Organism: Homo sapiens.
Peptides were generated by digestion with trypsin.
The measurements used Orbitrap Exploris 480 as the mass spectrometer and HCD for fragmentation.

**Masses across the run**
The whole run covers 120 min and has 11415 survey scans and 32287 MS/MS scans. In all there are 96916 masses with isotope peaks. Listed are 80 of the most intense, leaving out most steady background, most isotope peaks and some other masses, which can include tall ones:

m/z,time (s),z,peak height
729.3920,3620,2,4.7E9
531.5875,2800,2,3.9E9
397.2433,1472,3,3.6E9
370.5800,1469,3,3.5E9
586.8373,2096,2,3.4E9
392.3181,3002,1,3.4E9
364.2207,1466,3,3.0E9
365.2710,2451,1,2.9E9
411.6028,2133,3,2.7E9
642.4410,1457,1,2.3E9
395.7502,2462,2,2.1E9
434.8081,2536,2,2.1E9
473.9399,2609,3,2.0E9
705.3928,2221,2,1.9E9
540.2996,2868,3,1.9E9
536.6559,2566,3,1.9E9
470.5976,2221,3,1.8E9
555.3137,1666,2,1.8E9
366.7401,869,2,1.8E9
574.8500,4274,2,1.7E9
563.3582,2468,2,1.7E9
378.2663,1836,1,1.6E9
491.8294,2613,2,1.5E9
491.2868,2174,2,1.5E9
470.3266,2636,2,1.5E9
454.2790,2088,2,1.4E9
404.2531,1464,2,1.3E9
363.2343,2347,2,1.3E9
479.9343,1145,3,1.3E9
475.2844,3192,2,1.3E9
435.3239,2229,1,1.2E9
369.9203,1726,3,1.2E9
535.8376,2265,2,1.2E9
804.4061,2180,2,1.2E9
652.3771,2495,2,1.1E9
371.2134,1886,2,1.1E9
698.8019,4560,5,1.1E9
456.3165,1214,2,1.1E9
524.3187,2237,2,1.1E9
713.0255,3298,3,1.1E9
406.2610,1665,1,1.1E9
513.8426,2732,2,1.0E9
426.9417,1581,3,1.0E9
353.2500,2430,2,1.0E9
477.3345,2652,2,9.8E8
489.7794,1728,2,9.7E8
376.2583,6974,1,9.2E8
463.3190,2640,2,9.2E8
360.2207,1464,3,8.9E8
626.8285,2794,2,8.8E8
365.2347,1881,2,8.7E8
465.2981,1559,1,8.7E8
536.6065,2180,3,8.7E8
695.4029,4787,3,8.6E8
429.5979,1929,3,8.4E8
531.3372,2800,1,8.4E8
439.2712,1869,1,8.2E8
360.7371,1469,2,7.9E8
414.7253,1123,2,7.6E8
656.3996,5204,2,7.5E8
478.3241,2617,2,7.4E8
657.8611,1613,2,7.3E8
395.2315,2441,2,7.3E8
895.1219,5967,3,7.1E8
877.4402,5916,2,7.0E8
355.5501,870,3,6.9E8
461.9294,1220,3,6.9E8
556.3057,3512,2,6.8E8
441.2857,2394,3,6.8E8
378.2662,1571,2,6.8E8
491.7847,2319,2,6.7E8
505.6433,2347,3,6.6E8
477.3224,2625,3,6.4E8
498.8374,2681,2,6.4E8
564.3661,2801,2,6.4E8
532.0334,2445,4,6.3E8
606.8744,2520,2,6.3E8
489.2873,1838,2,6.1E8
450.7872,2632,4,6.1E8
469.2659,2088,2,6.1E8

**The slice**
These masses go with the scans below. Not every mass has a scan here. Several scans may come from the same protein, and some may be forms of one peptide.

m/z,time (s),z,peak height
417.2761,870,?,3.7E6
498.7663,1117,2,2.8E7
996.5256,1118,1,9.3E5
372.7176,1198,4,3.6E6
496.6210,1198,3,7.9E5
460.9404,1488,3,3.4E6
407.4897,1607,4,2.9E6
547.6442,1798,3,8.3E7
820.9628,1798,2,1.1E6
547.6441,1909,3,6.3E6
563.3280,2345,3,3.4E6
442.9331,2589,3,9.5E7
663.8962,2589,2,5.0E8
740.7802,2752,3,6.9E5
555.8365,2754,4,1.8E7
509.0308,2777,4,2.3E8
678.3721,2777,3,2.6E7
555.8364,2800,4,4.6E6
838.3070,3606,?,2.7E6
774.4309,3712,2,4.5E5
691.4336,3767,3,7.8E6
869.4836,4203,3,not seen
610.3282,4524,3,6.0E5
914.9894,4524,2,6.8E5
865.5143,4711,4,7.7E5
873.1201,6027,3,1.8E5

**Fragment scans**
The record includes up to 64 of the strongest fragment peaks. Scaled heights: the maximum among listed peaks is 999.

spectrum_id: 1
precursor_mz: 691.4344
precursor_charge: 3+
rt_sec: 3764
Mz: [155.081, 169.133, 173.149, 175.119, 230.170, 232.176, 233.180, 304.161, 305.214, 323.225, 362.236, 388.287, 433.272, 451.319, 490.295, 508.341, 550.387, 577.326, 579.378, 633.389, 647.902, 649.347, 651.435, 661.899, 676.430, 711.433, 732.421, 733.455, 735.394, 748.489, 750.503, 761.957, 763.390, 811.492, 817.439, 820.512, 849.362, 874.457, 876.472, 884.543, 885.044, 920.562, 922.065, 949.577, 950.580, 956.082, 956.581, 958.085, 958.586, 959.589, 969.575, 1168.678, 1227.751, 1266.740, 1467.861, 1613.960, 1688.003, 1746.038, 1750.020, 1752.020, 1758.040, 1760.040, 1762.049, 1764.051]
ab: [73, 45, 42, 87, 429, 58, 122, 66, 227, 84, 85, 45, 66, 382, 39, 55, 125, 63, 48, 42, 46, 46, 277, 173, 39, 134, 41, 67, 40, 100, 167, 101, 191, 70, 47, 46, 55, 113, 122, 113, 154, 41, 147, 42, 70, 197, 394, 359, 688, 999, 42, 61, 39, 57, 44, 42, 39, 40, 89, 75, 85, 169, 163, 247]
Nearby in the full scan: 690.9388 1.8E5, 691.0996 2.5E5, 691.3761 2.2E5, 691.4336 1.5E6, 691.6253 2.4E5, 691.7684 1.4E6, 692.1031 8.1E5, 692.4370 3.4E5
Peptide: (tmtpro)-GAGSGE(me)LK(tmtpro)VTVK(tmtpro)
Certainty: 0.30
Other candidates: none of these (0.70)
Explained peaks:
305.214  intact tag
362.236  b1
433.272  b2
451.319  y1
490.295  b3
550.387  y2
577.326  b4
651.435  y3
661.899  b8²⁺
711.433  b9²⁺
748.489  y8²⁺
750.503  y4
761.957  b10²⁺
811.492  b11²⁺
820.512  y10²⁺

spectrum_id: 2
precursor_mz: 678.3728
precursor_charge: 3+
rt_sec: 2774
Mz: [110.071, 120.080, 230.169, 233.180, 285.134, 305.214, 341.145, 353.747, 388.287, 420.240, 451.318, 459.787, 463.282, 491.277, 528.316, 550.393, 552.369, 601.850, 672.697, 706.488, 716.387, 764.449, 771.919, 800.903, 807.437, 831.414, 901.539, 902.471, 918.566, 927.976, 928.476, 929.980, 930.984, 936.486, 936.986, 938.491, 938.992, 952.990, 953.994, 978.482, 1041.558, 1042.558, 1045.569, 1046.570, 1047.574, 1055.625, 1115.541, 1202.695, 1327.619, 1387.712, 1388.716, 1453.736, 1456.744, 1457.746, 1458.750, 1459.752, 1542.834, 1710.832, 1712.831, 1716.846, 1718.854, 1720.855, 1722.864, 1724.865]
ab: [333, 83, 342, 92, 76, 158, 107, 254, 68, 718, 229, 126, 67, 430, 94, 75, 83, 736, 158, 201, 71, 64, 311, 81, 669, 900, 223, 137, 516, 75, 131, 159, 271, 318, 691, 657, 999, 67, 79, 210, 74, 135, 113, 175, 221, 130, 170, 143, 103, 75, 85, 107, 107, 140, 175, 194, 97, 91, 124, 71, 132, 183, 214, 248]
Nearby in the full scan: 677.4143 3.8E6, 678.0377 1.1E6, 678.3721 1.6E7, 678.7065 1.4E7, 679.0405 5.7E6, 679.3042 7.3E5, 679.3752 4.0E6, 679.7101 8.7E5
Peptide: (tmtpro)-DAPQDFHPDRVK(tmtpro)
Certainty: 0.99
Explained peaks:
110.071  imm(H)
120.080  imm(F)
285.134  FH internal
305.214  intact tag
341.145  PQD internal
353.747  y3²⁺
420.240  b1
451.318  y1
459.787  y5²⁺
463.282  a2
491.277  b2
528.316  y6²⁺
601.850  y7²⁺
672.697  p-NH3³⁺
706.488  y3
716.387  b4
771.919  y10²⁺
807.437  y11²⁺
831.414  b5
901.539  y5-NH3
918.566  y5
978.482  b6
1055.625  y6
1115.541  b7
1202.695  y7
1327.619  b9
1542.834  y10

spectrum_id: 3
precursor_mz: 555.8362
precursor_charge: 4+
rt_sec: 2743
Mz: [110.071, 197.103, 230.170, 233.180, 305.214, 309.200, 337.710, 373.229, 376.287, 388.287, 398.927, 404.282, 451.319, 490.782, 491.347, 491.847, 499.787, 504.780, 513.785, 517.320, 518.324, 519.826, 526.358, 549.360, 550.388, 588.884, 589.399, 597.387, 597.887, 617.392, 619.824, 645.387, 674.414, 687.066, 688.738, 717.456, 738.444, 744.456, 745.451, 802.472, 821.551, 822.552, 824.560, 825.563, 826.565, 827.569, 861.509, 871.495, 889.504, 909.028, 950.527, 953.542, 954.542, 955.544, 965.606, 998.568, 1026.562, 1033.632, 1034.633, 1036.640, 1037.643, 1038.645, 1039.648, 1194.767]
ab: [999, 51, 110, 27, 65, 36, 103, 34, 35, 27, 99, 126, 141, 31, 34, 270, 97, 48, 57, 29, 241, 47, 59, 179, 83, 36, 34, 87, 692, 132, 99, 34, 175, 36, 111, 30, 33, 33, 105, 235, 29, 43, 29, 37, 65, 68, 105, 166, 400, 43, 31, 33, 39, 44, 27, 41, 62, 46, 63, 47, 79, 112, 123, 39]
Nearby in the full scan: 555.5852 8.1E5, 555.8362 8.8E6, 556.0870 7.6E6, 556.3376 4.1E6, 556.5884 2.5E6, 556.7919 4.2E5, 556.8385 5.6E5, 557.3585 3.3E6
Peptide: (tmtpro)-VNVGAGSHPN(deam)K(tmtpro)VK(tmtpro)
Certainty: 0.99
Explained peaks:
110.071  imm(H)
305.214  intact tag
376.287  a1
398.927  y5³⁺
404.282  b1
451.319  y1
491.847  y3²⁺
504.780  b8-H2O²⁺
513.785  b8²⁺
518.324  b2
549.360  y4²⁺
550.388  y2
589.399  a3
597.887  y5²⁺
617.392  b3
619.824  b10²⁺
645.387  PN(deam)K(tmtpro) internal
674.414  b4
717.456  a5
738.444  y8²⁺
744.456  PN(deam)K(tmtpro)V internal
745.451  b5
802.472  b6
861.509  a7
871.495  b7-H2O
889.504  b7
909.028  y12²⁺
998.568  a8
1026.562  b8
1194.767  y5

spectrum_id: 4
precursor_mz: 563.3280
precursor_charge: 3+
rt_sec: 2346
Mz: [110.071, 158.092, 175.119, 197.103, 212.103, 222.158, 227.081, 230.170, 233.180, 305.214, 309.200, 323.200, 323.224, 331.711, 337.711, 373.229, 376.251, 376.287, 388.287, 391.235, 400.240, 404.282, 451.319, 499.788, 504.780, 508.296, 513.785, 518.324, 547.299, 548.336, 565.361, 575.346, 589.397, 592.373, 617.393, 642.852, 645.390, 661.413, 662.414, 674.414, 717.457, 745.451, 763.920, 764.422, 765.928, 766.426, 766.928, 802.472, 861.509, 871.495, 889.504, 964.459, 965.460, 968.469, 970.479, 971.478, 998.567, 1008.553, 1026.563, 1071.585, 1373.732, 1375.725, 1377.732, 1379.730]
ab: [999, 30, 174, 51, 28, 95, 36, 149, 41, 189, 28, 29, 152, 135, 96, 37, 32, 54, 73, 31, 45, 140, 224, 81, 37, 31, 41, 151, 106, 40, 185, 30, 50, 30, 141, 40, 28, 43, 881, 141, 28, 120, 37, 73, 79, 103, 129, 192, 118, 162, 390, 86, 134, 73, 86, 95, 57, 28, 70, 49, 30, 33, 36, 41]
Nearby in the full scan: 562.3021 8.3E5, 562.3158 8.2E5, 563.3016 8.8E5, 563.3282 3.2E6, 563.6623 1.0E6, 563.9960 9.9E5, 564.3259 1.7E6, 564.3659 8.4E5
Against scan 3, the neutral mass is about 532.35 Da lighter. Shared peaks include that scan's b3, b4, b5, b6, b7, b8, b8²⁺ and y1. Moved by the same mass, divided by the ion's charge: scan 3's y5 to 662.414 (y3 here), y5²⁺ to 331.711 (y3²⁺ here), y12²⁺ to 642.852 (y10²⁺ here).
Peptide: (tmtpro)-VNVGAGSHPNK(tmtpro)
Certainty: 0.99
Explained peaks:
110.071  imm(H)
212.103  PN internal
305.214  intact tag
323.200  y3-NH3²⁺
331.711  y3²⁺
376.287  a1
400.240  y4²⁺
404.282  b1
451.319  y1
504.780  b8-H2O²⁺
513.785  b8²⁺
518.324  b2
548.336  y2-NH3
565.361  y2
589.397  a3
617.393  b3
642.852  y10²⁺
645.390  y3-NH3
662.414  y3
674.414  b4
717.457  a5
745.451  b5
802.472  b6
861.509  a7
871.495  b7-H2O
889.504  b7
998.567  a8
1008.553  b8-H2O
1026.563  b8
1071.585  y8

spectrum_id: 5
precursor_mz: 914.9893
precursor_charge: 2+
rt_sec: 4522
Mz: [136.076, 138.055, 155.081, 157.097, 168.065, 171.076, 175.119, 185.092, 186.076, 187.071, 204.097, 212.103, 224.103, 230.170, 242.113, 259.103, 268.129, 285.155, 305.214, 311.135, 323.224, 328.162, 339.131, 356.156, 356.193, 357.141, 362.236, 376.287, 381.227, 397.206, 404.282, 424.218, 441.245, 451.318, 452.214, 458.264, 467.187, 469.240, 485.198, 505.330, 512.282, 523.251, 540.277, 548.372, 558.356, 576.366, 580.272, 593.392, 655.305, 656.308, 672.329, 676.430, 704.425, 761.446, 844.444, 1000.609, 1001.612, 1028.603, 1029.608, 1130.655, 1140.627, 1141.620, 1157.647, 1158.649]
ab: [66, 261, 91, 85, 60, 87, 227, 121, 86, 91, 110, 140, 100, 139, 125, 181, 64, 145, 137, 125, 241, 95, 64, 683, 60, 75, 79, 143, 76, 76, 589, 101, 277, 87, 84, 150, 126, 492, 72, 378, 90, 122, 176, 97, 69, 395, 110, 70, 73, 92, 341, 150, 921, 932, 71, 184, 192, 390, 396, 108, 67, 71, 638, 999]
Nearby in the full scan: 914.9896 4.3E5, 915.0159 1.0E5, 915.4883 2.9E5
Peptide: (tmtpro)-VTAQGPGLEPSGNIAN
Certainty: 0.99
Explained peaks:
187.071  y2-NH3
204.097  y2
212.103  GPG internal
224.103  PSG-H2O internal
242.113  PSG internal
259.103  SGN internal
285.155  GNI internal
305.214  intact tag
356.156  PSGN internal
356.193  GNIA internal
376.287  a1
397.206  PGLE internal
404.282  b1
469.240  PSGNI internal
505.330  b2
540.277  PSGNIA internal
548.372  a3
558.356  b3-H2O
576.366  b3
655.305  y7-NH3
672.329  y7
676.430  a4
704.425  b4
761.446  b5
1000.609  a8
1001.612  a8 M+1
1028.603  b8
1029.608  b8 M+1
1140.627  b9-NH3
1141.620  b9-NH3 M+1
1157.647  b9

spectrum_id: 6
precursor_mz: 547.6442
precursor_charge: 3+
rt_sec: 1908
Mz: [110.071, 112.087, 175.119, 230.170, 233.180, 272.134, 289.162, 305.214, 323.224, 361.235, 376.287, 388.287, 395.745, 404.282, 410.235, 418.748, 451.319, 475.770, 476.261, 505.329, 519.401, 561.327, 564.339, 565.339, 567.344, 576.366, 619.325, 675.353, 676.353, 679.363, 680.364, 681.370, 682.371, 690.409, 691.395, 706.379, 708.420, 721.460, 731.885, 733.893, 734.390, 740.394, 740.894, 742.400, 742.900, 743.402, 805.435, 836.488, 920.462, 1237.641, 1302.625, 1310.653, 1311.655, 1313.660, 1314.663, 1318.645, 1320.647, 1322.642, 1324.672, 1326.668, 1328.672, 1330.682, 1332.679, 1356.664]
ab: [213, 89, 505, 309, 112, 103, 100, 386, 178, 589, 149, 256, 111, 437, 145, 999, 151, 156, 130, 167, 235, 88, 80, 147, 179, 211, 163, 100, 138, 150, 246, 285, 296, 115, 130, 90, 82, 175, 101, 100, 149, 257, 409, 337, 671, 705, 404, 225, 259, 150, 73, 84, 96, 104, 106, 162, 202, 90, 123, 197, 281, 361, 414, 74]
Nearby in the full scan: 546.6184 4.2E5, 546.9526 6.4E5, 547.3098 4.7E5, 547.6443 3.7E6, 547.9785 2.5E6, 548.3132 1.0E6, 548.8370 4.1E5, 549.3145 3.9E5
Peptide: (tmtpro)-VTANN(deam)DK(tmtpro)NR
Certainty: 0.95
Explained peaks:
112.087  imm(R-NH3)
175.119  y1
272.134  y2-NH3
289.162  y2
305.214  intact tag
361.235  y3²⁺
376.287  a1
404.282  b1
410.235  y4-NH3²⁺
418.748  y4²⁺
476.261  y5²⁺
505.329  b2
576.366  b3
619.325  y8²⁺
690.409  b4
721.460  y3
805.435  b5
836.488  y4
920.462  b6
1237.641  y8

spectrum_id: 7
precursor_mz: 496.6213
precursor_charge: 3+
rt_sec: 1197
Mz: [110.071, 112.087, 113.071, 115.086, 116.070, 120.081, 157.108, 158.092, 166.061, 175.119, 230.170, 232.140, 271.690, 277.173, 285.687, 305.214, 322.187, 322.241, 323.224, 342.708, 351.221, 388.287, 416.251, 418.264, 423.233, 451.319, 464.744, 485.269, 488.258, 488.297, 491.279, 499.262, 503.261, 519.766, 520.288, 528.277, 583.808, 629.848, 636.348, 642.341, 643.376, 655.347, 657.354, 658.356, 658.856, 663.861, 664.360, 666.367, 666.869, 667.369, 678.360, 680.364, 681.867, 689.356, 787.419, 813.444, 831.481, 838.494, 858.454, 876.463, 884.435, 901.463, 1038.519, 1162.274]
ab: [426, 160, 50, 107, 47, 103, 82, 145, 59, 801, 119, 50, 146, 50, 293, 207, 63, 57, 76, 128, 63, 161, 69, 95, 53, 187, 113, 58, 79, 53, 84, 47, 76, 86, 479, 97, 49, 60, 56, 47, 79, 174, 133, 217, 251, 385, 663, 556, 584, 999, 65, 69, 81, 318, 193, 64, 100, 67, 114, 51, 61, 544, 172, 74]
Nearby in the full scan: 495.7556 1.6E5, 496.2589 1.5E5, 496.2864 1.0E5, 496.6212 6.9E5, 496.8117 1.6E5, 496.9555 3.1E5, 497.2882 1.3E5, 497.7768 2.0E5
Peptide: (tmtpro)-KHNQRPTFR
Certainty: 0.85
Other candidates: K(tmtpro)HNQRPTFR (0.10)
These differ only in where the modification sits.
Explained peaks (top candidate):
110.071  imm(H)
112.087  imm(R-NH3)
120.081  imm(F)
157.108  y1-H2O
158.092  y1-NH3
175.119  y1
277.173  b2-NH3²⁺
285.687  b2²⁺
305.214  intact tag
322.187  y2
342.708  b3²⁺
423.233  y3
503.261  y4-NH3
519.766  y8-NH3²⁺
520.288  y4
528.277  y8²⁺
787.419  y6-NH3
901.463  y7-NH3
1038.519  y8-NH3

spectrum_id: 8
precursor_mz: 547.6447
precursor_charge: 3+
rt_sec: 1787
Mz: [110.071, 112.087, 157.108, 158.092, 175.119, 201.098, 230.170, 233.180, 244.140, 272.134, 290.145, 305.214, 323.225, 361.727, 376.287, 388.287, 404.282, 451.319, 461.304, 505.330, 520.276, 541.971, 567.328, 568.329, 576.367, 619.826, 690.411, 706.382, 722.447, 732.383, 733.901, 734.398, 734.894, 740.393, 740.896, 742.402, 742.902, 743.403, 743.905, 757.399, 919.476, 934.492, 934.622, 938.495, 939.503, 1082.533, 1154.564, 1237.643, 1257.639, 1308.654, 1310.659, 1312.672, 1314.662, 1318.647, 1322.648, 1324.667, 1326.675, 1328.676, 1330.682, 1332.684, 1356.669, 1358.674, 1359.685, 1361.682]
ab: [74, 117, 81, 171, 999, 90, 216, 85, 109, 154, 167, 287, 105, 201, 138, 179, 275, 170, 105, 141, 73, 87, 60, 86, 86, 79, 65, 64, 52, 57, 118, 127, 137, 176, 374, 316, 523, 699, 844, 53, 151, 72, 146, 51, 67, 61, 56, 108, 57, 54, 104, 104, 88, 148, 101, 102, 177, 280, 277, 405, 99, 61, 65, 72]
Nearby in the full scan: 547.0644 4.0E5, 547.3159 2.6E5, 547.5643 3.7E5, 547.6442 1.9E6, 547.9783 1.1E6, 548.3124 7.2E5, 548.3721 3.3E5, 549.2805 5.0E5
The same precursor as scan 6, but 2 min earlier. A modification may sit on another residue here, which would move the fragments between the two sites. Recurring here: that scan's b1, b2, b3, b4, y1 and y8.
Peptide: (tmtpro)-VTANNDK(tmtpro)N(deam)R
Certainty: 0.99
Explained peaks:
112.087  imm(R-NH3)
157.108  y1-H2O
158.092  y1-NH3
175.119  y1
272.134  y2-H2O
290.145  y2
305.214  intact tag
361.727  y3²⁺
376.287  a1
404.282  b1
505.330  b2
541.971  p-NH3³⁺
576.367  b3
690.411  b4
722.447  y3
733.901  b8²⁺
734.398  b8²⁺ M+1
734.894  b8²⁺ M+2
919.476  b6
934.492  y5-NH3
1237.643  y8

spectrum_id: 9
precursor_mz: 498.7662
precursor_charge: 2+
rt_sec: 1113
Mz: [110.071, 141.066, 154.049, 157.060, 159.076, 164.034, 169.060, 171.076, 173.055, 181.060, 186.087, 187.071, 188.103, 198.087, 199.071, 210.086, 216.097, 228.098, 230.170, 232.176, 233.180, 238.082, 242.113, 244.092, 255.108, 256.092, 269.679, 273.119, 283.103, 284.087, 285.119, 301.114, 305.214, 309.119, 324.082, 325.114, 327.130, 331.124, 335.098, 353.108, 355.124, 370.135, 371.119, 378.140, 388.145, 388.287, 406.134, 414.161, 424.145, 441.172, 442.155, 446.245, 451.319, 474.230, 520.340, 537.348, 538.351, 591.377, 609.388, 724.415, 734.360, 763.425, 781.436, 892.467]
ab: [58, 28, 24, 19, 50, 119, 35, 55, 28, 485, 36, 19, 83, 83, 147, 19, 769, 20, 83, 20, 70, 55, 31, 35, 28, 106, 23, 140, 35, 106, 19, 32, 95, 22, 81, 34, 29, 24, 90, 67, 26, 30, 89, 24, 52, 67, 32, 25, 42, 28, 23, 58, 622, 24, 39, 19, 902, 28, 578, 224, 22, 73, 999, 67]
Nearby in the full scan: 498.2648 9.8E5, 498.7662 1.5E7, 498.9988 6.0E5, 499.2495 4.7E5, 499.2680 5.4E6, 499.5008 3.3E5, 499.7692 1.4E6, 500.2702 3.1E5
Peptide: SQGDASK(tmtpro)
Certainty: 0.99
Explained peaks:
141.066  AS-H2O internal
159.076  AS internal
173.055  GD internal
186.087  QG internal
187.071  DA internal
188.103  a2
198.087  b2-H2O
199.071  b2-NH3
216.097  b2
244.092  GDA internal
255.108  b3-H2O
256.092  b3-NH3
273.119  b3
301.114  QGD internal
305.214  intact tag
331.124  GDAS internal
370.135  b4-H2O
371.119  b4-NH3
388.145  b4
441.172  b5-H2O
442.155  b5-NH3
446.245  y6-H2O²⁺
451.319  y1
520.340  y2-H2O
538.351  y2
591.377  y3-H2O
609.388  y3
724.415  y4
763.425  y5-H2O
781.436  y5
892.467  y6-NH3

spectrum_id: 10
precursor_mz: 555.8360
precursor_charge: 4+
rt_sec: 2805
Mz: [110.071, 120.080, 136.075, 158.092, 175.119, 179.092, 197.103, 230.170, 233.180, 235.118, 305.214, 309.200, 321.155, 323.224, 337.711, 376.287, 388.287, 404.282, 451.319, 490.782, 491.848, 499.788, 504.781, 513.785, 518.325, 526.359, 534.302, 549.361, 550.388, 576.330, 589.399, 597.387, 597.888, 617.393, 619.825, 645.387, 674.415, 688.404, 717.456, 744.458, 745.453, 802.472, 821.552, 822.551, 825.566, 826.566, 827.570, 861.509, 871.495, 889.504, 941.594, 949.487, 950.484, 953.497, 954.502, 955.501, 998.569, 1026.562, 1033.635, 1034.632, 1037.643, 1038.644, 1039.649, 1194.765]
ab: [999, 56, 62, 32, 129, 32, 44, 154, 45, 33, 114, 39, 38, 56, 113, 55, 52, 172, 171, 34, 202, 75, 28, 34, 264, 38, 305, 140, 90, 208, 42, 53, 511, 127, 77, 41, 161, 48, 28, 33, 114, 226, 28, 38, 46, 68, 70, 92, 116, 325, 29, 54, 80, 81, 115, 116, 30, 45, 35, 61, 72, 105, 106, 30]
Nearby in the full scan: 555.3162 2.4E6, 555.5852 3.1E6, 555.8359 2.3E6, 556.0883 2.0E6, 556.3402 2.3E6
Same precursor as scan 3. Recurring here: scan 3's b8²⁺, b10²⁺, y1, y2, y3²⁺, y4²⁺, y5 and y5²⁺.
Peptide: (tmtpro)-VNVGAGSHPN(deam)K(tmtpro)VK(tmtpro)
Certainty: 0.99
Explained peaks:
110.071  imm(H)
235.118  HP internal
305.214  intact tag
376.287  a1
404.282  b1
451.319  y1
491.848  y3²⁺
504.781  b8-H2O²⁺
513.785  b8²⁺
518.325  b2
549.361  y4²⁺
550.388  y2
589.399  a3
597.888  y5²⁺
617.393  b3
619.825  b10²⁺
645.387  PN(deam)K(tmtpro) internal
674.415  b4
717.456  a5
744.458  PN(deam)K(tmtpro)V internal
745.453  b5
802.472  b6
861.509  a7
871.495  b7-H2O
889.504  b7
998.569  a8
1026.562  b8
1194.765  y5

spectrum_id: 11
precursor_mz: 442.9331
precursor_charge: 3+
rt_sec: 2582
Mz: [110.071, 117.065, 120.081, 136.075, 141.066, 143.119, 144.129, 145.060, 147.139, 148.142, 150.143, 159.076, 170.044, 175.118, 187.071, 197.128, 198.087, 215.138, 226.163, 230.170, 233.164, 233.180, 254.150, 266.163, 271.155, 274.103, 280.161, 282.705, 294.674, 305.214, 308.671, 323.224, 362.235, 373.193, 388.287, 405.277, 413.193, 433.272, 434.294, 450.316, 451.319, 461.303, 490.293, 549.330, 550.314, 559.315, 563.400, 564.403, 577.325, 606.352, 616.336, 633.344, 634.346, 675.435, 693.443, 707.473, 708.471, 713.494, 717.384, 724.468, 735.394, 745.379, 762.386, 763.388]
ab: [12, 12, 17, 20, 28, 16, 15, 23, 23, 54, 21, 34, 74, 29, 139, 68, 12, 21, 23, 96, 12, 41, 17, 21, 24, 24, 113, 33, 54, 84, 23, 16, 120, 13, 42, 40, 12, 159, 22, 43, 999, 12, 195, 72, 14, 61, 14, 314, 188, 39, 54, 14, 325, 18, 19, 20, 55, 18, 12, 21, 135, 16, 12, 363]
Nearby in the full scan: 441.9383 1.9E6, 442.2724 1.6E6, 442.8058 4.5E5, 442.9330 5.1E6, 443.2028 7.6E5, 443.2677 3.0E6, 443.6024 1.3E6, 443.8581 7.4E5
Peptide: (tmtpro)-GAGSGELK(tmtpro)
Certainty: 0.99
Explained peaks:
117.065  GS-CO internal
145.060  GS internal
159.076  GE-CO internal
187.071  GE internal
226.163  y1²⁺
274.103  SGE internal
282.705  y2²⁺
305.214  intact tag
362.235  b1
405.277  a2
433.272  b2
434.294  y1-NH3
451.319  y1
490.293  b3
549.330  a4
559.315  b4-H2O
564.403  y2
577.325  b4
606.352  a5
616.336  b5-H2O
634.346  b5
675.435  y3-H2O
693.443  y3
735.394  a6
745.379  b6-H2O
763.388  b6

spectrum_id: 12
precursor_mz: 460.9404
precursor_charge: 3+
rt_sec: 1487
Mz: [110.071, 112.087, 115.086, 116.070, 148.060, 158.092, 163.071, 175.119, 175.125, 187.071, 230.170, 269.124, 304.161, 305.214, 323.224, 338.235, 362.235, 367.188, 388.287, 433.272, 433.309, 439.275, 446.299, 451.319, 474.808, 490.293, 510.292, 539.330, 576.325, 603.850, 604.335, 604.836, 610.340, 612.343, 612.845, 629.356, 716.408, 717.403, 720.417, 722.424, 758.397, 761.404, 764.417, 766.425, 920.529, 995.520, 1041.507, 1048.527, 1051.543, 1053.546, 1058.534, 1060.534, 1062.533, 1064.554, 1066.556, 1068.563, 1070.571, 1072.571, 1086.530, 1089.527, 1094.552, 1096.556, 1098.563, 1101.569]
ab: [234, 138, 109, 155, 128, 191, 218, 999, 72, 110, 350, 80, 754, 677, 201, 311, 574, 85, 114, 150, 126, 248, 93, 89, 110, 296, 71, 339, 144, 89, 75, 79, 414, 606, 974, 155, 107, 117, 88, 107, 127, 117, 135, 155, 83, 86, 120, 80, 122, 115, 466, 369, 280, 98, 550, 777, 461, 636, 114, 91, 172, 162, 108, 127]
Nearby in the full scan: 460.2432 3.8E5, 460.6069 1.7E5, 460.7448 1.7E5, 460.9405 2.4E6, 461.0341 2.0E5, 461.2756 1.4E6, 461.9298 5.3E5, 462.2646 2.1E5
Peptide: (tmtpro)-GPK(tmtpro)GEER
Certainty: 0.95
Explained peaks:
112.087  imm(R-NH3)
158.092  y1-NH3
175.119  y1
304.161  y2
305.214  intact tag
362.235  b1
446.299  b3²⁺
474.808  b4²⁺
510.292  y6²⁺
539.330  b5²⁺
603.850  b6²⁺

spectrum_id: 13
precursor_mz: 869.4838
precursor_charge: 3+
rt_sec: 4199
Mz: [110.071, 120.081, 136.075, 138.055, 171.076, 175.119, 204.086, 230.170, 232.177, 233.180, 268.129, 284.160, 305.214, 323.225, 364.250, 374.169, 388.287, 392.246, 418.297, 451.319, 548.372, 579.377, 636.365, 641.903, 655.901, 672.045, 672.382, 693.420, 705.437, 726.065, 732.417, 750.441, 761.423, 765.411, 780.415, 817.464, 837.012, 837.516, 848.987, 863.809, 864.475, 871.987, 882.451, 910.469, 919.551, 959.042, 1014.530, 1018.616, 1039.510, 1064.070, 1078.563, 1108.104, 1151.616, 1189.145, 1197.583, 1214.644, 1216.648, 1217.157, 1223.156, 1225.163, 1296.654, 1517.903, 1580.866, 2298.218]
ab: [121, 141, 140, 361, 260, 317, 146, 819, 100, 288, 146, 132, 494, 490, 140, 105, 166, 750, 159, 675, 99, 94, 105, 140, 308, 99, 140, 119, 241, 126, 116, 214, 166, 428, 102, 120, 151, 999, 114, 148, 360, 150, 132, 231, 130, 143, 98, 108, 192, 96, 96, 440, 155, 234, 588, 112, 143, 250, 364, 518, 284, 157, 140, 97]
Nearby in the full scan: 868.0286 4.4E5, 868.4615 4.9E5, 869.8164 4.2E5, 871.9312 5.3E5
Peptide: not identified

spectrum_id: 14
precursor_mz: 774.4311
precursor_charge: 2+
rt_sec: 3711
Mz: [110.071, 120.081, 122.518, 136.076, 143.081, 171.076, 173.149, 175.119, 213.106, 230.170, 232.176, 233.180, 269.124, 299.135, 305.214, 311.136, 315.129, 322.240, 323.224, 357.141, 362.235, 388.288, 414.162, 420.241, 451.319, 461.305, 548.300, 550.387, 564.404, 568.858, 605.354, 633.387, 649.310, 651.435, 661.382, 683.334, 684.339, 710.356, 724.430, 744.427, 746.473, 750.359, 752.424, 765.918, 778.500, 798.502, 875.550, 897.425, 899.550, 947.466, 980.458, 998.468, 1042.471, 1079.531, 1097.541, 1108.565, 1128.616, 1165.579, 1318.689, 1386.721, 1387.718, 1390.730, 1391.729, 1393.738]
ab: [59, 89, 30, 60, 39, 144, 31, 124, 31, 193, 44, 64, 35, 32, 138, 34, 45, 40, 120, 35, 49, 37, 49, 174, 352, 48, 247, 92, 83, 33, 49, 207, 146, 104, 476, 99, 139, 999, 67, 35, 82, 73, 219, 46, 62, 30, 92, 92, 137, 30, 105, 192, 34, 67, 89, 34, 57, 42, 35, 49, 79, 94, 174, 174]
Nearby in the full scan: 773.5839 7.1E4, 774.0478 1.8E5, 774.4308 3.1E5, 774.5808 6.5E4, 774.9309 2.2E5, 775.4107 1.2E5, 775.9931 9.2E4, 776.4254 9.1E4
Peptide: (tmtpro)-DNDTFTVK(tmtpro)
Certainty: 0.99
Explained peaks:
120.081  imm(F)
305.214  intact tag
420.241  b1
451.319  y1
550.387  y2
649.310  b3
651.435  y3
750.359  b4
765.918  p-NH3²⁺
798.502  y4
897.425  b5
899.550  y5
980.458  b6-H2O
998.468  b6
1079.531  b7-H2O
1097.541  b7
1128.616  y7

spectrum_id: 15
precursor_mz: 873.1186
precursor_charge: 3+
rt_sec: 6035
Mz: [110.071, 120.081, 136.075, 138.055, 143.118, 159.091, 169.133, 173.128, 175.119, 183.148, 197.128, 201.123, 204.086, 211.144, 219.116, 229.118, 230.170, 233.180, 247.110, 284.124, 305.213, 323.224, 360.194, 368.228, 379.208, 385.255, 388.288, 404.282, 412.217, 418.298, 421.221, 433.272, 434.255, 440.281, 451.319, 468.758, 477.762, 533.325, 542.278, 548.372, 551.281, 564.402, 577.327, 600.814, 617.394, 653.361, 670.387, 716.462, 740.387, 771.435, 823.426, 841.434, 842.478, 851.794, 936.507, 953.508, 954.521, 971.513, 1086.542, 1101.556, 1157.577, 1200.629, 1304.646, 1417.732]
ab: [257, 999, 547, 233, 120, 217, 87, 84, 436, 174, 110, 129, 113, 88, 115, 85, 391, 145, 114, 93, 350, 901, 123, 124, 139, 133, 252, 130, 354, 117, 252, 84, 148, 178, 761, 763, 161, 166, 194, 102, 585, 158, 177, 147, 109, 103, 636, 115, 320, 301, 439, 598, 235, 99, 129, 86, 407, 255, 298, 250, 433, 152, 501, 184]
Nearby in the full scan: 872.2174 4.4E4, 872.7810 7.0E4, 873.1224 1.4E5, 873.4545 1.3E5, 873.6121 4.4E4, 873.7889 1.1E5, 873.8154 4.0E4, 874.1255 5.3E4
Peptide: (tmtpro)-GAGSYTIM(ox)VLFADQ(deam)ATPTSPIR
Certainty: 0.99
Explained peaks:
120.081  imm(F)
136.075  imm(Y)
175.119  y1
183.148  PI-CO internal
211.144  PI internal
219.116  M(ox)V-CO internal
247.110  M(ox)V internal
305.213  intact tag
360.194  IM(ox)V internal
368.228  y3-NH3
385.255  y3
433.272  b2
577.327  b4
653.361  y6-NH3
670.387  y6
740.387  b5
771.435  y7
823.426  b6-H2O
841.434  b6
842.478  y8
936.507  b7-H2O
953.508  y9-H2O
954.521  b7
971.513  y9
1086.542  y10
1101.556  b8
1157.577  y11
1200.629  b9
1304.646  y12
1417.732  y13

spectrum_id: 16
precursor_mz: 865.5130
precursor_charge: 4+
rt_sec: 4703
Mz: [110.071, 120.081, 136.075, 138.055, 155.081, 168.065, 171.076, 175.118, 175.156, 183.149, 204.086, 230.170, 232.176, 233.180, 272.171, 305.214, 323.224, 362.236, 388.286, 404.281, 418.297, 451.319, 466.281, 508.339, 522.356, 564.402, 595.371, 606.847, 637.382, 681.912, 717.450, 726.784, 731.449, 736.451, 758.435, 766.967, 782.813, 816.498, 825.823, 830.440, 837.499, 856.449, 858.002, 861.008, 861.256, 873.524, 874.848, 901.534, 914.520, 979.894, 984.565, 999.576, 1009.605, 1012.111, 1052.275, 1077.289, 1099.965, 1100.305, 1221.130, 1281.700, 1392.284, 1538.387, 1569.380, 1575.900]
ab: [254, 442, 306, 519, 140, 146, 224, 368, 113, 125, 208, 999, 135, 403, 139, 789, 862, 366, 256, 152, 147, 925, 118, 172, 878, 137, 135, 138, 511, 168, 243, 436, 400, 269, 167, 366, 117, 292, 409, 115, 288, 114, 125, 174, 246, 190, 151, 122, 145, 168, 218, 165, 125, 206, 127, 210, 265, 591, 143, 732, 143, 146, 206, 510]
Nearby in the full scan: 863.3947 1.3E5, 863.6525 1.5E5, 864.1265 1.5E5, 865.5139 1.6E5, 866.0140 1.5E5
Peptide: (tmtpro)-GPGLE(me)K(tmtpro)TGVAVNK(tmtpro)PAEFTVDAK(tmtpro)
Certainty: 0.40
Other candidates: none of these (0.60)
Explained peaks:
120.081  imm(F)
155.081  PG internal
305.214  intact tag
362.236  b1
451.319  y1
522.356  y2
637.382  y3
681.912  b8²⁺
726.784  b13³⁺
731.449  b9²⁺
736.451  y4
766.967  b10²⁺
782.813  b15³⁺
816.498  b11²⁺
825.823  b16³⁺
837.499  y5
861.008  p-H2O⁴⁺
861.256  p-NH3⁴⁺
873.524  b12²⁺
874.848  b17³⁺
914.520  y11²⁺
979.894  b20³⁺
984.565  y6
999.576  y13²⁺
1281.700  y9

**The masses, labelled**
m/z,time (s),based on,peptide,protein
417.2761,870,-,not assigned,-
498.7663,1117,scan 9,SQGDASK(tmtpro),FLNA
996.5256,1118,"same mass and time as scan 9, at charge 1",SQGDASK(tmtpro),FLNA
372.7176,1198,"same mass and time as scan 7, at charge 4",(tmtpro)-KHNQRPTFR (site uncertain),FLNA
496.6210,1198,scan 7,(tmtpro)-KHNQRPTFR (site uncertain),FLNA
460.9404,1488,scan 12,(tmtpro)-GPK(tmtpro)GEER,FLNA
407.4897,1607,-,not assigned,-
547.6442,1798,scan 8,(tmtpro)-VTANNDK(tmtpro)N(deam)R,FLNA
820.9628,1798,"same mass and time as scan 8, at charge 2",(tmtpro)-VTANNDK(tmtpro)N(deam)R,FLNA
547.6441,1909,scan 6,(tmtpro)-VTANN(deam)DK(tmtpro)NR,FLNA
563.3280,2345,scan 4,(tmtpro)-VNVGAGSHPNK(tmtpro),FLNA
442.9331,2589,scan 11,(tmtpro)-GAGSGELK(tmtpro),FLNA (or a close relative)
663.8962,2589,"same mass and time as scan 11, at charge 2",(tmtpro)-GAGSGELK(tmtpro),FLNA (or a close relative)
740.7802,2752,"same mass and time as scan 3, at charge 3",(tmtpro)-VNVGAGSHPN(deam)K(tmtpro)VK(tmtpro),FLNA
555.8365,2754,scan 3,(tmtpro)-VNVGAGSHPN(deam)K(tmtpro)VK(tmtpro),FLNA
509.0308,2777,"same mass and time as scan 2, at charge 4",(tmtpro)-DAPQDFHPDRVK(tmtpro),FLNA
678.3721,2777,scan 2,(tmtpro)-DAPQDFHPDRVK(tmtpro),FLNA
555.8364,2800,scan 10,(tmtpro)-VNVGAGSHPN(deam)K(tmtpro)VK(tmtpro),FLNA
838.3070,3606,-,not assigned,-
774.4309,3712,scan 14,(tmtpro)-DNDTFTVK(tmtpro),FLNA (or a close relative)
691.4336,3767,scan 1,(tmtpro)-GAGSGE(me)LK(tmtpro)VTVK(tmtpro) (only a guess),"FLNA (or a close relative), if the peptide is right"
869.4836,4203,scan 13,not assigned,-
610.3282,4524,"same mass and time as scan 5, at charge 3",(tmtpro)-VTAQGPGLEPSGNIAN,FLNA
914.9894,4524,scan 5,(tmtpro)-VTAQGPGLEPSGNIAN,FLNA
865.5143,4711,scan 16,(tmtpro)-GPGLE(me)K(tmtpro)TGVAVNK(tmtpro)PAEFTVDAK(tmtpro) (only a guess),"FLNA, if the peptide is right"
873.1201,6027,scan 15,(tmtpro)-GAGSYTIM(ox)VLFADQ(deam)ATPTSPIR,FLNA

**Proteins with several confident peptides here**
- Scans 2, 3, 4, 5, 6, 7, 8, 9, 10, 11, 12, 14 and 15: 11 peptides of Filamin-A (FLNA, P21333). These scans cover residues 92-100, 332-340, 377-399, 509-516, 521-527, 665-676, 761-773, 830-837 and 842-863 of its 2647 residues. 2 of the peptides could also come from a close relative. Scans 1 and 16 may belong here too.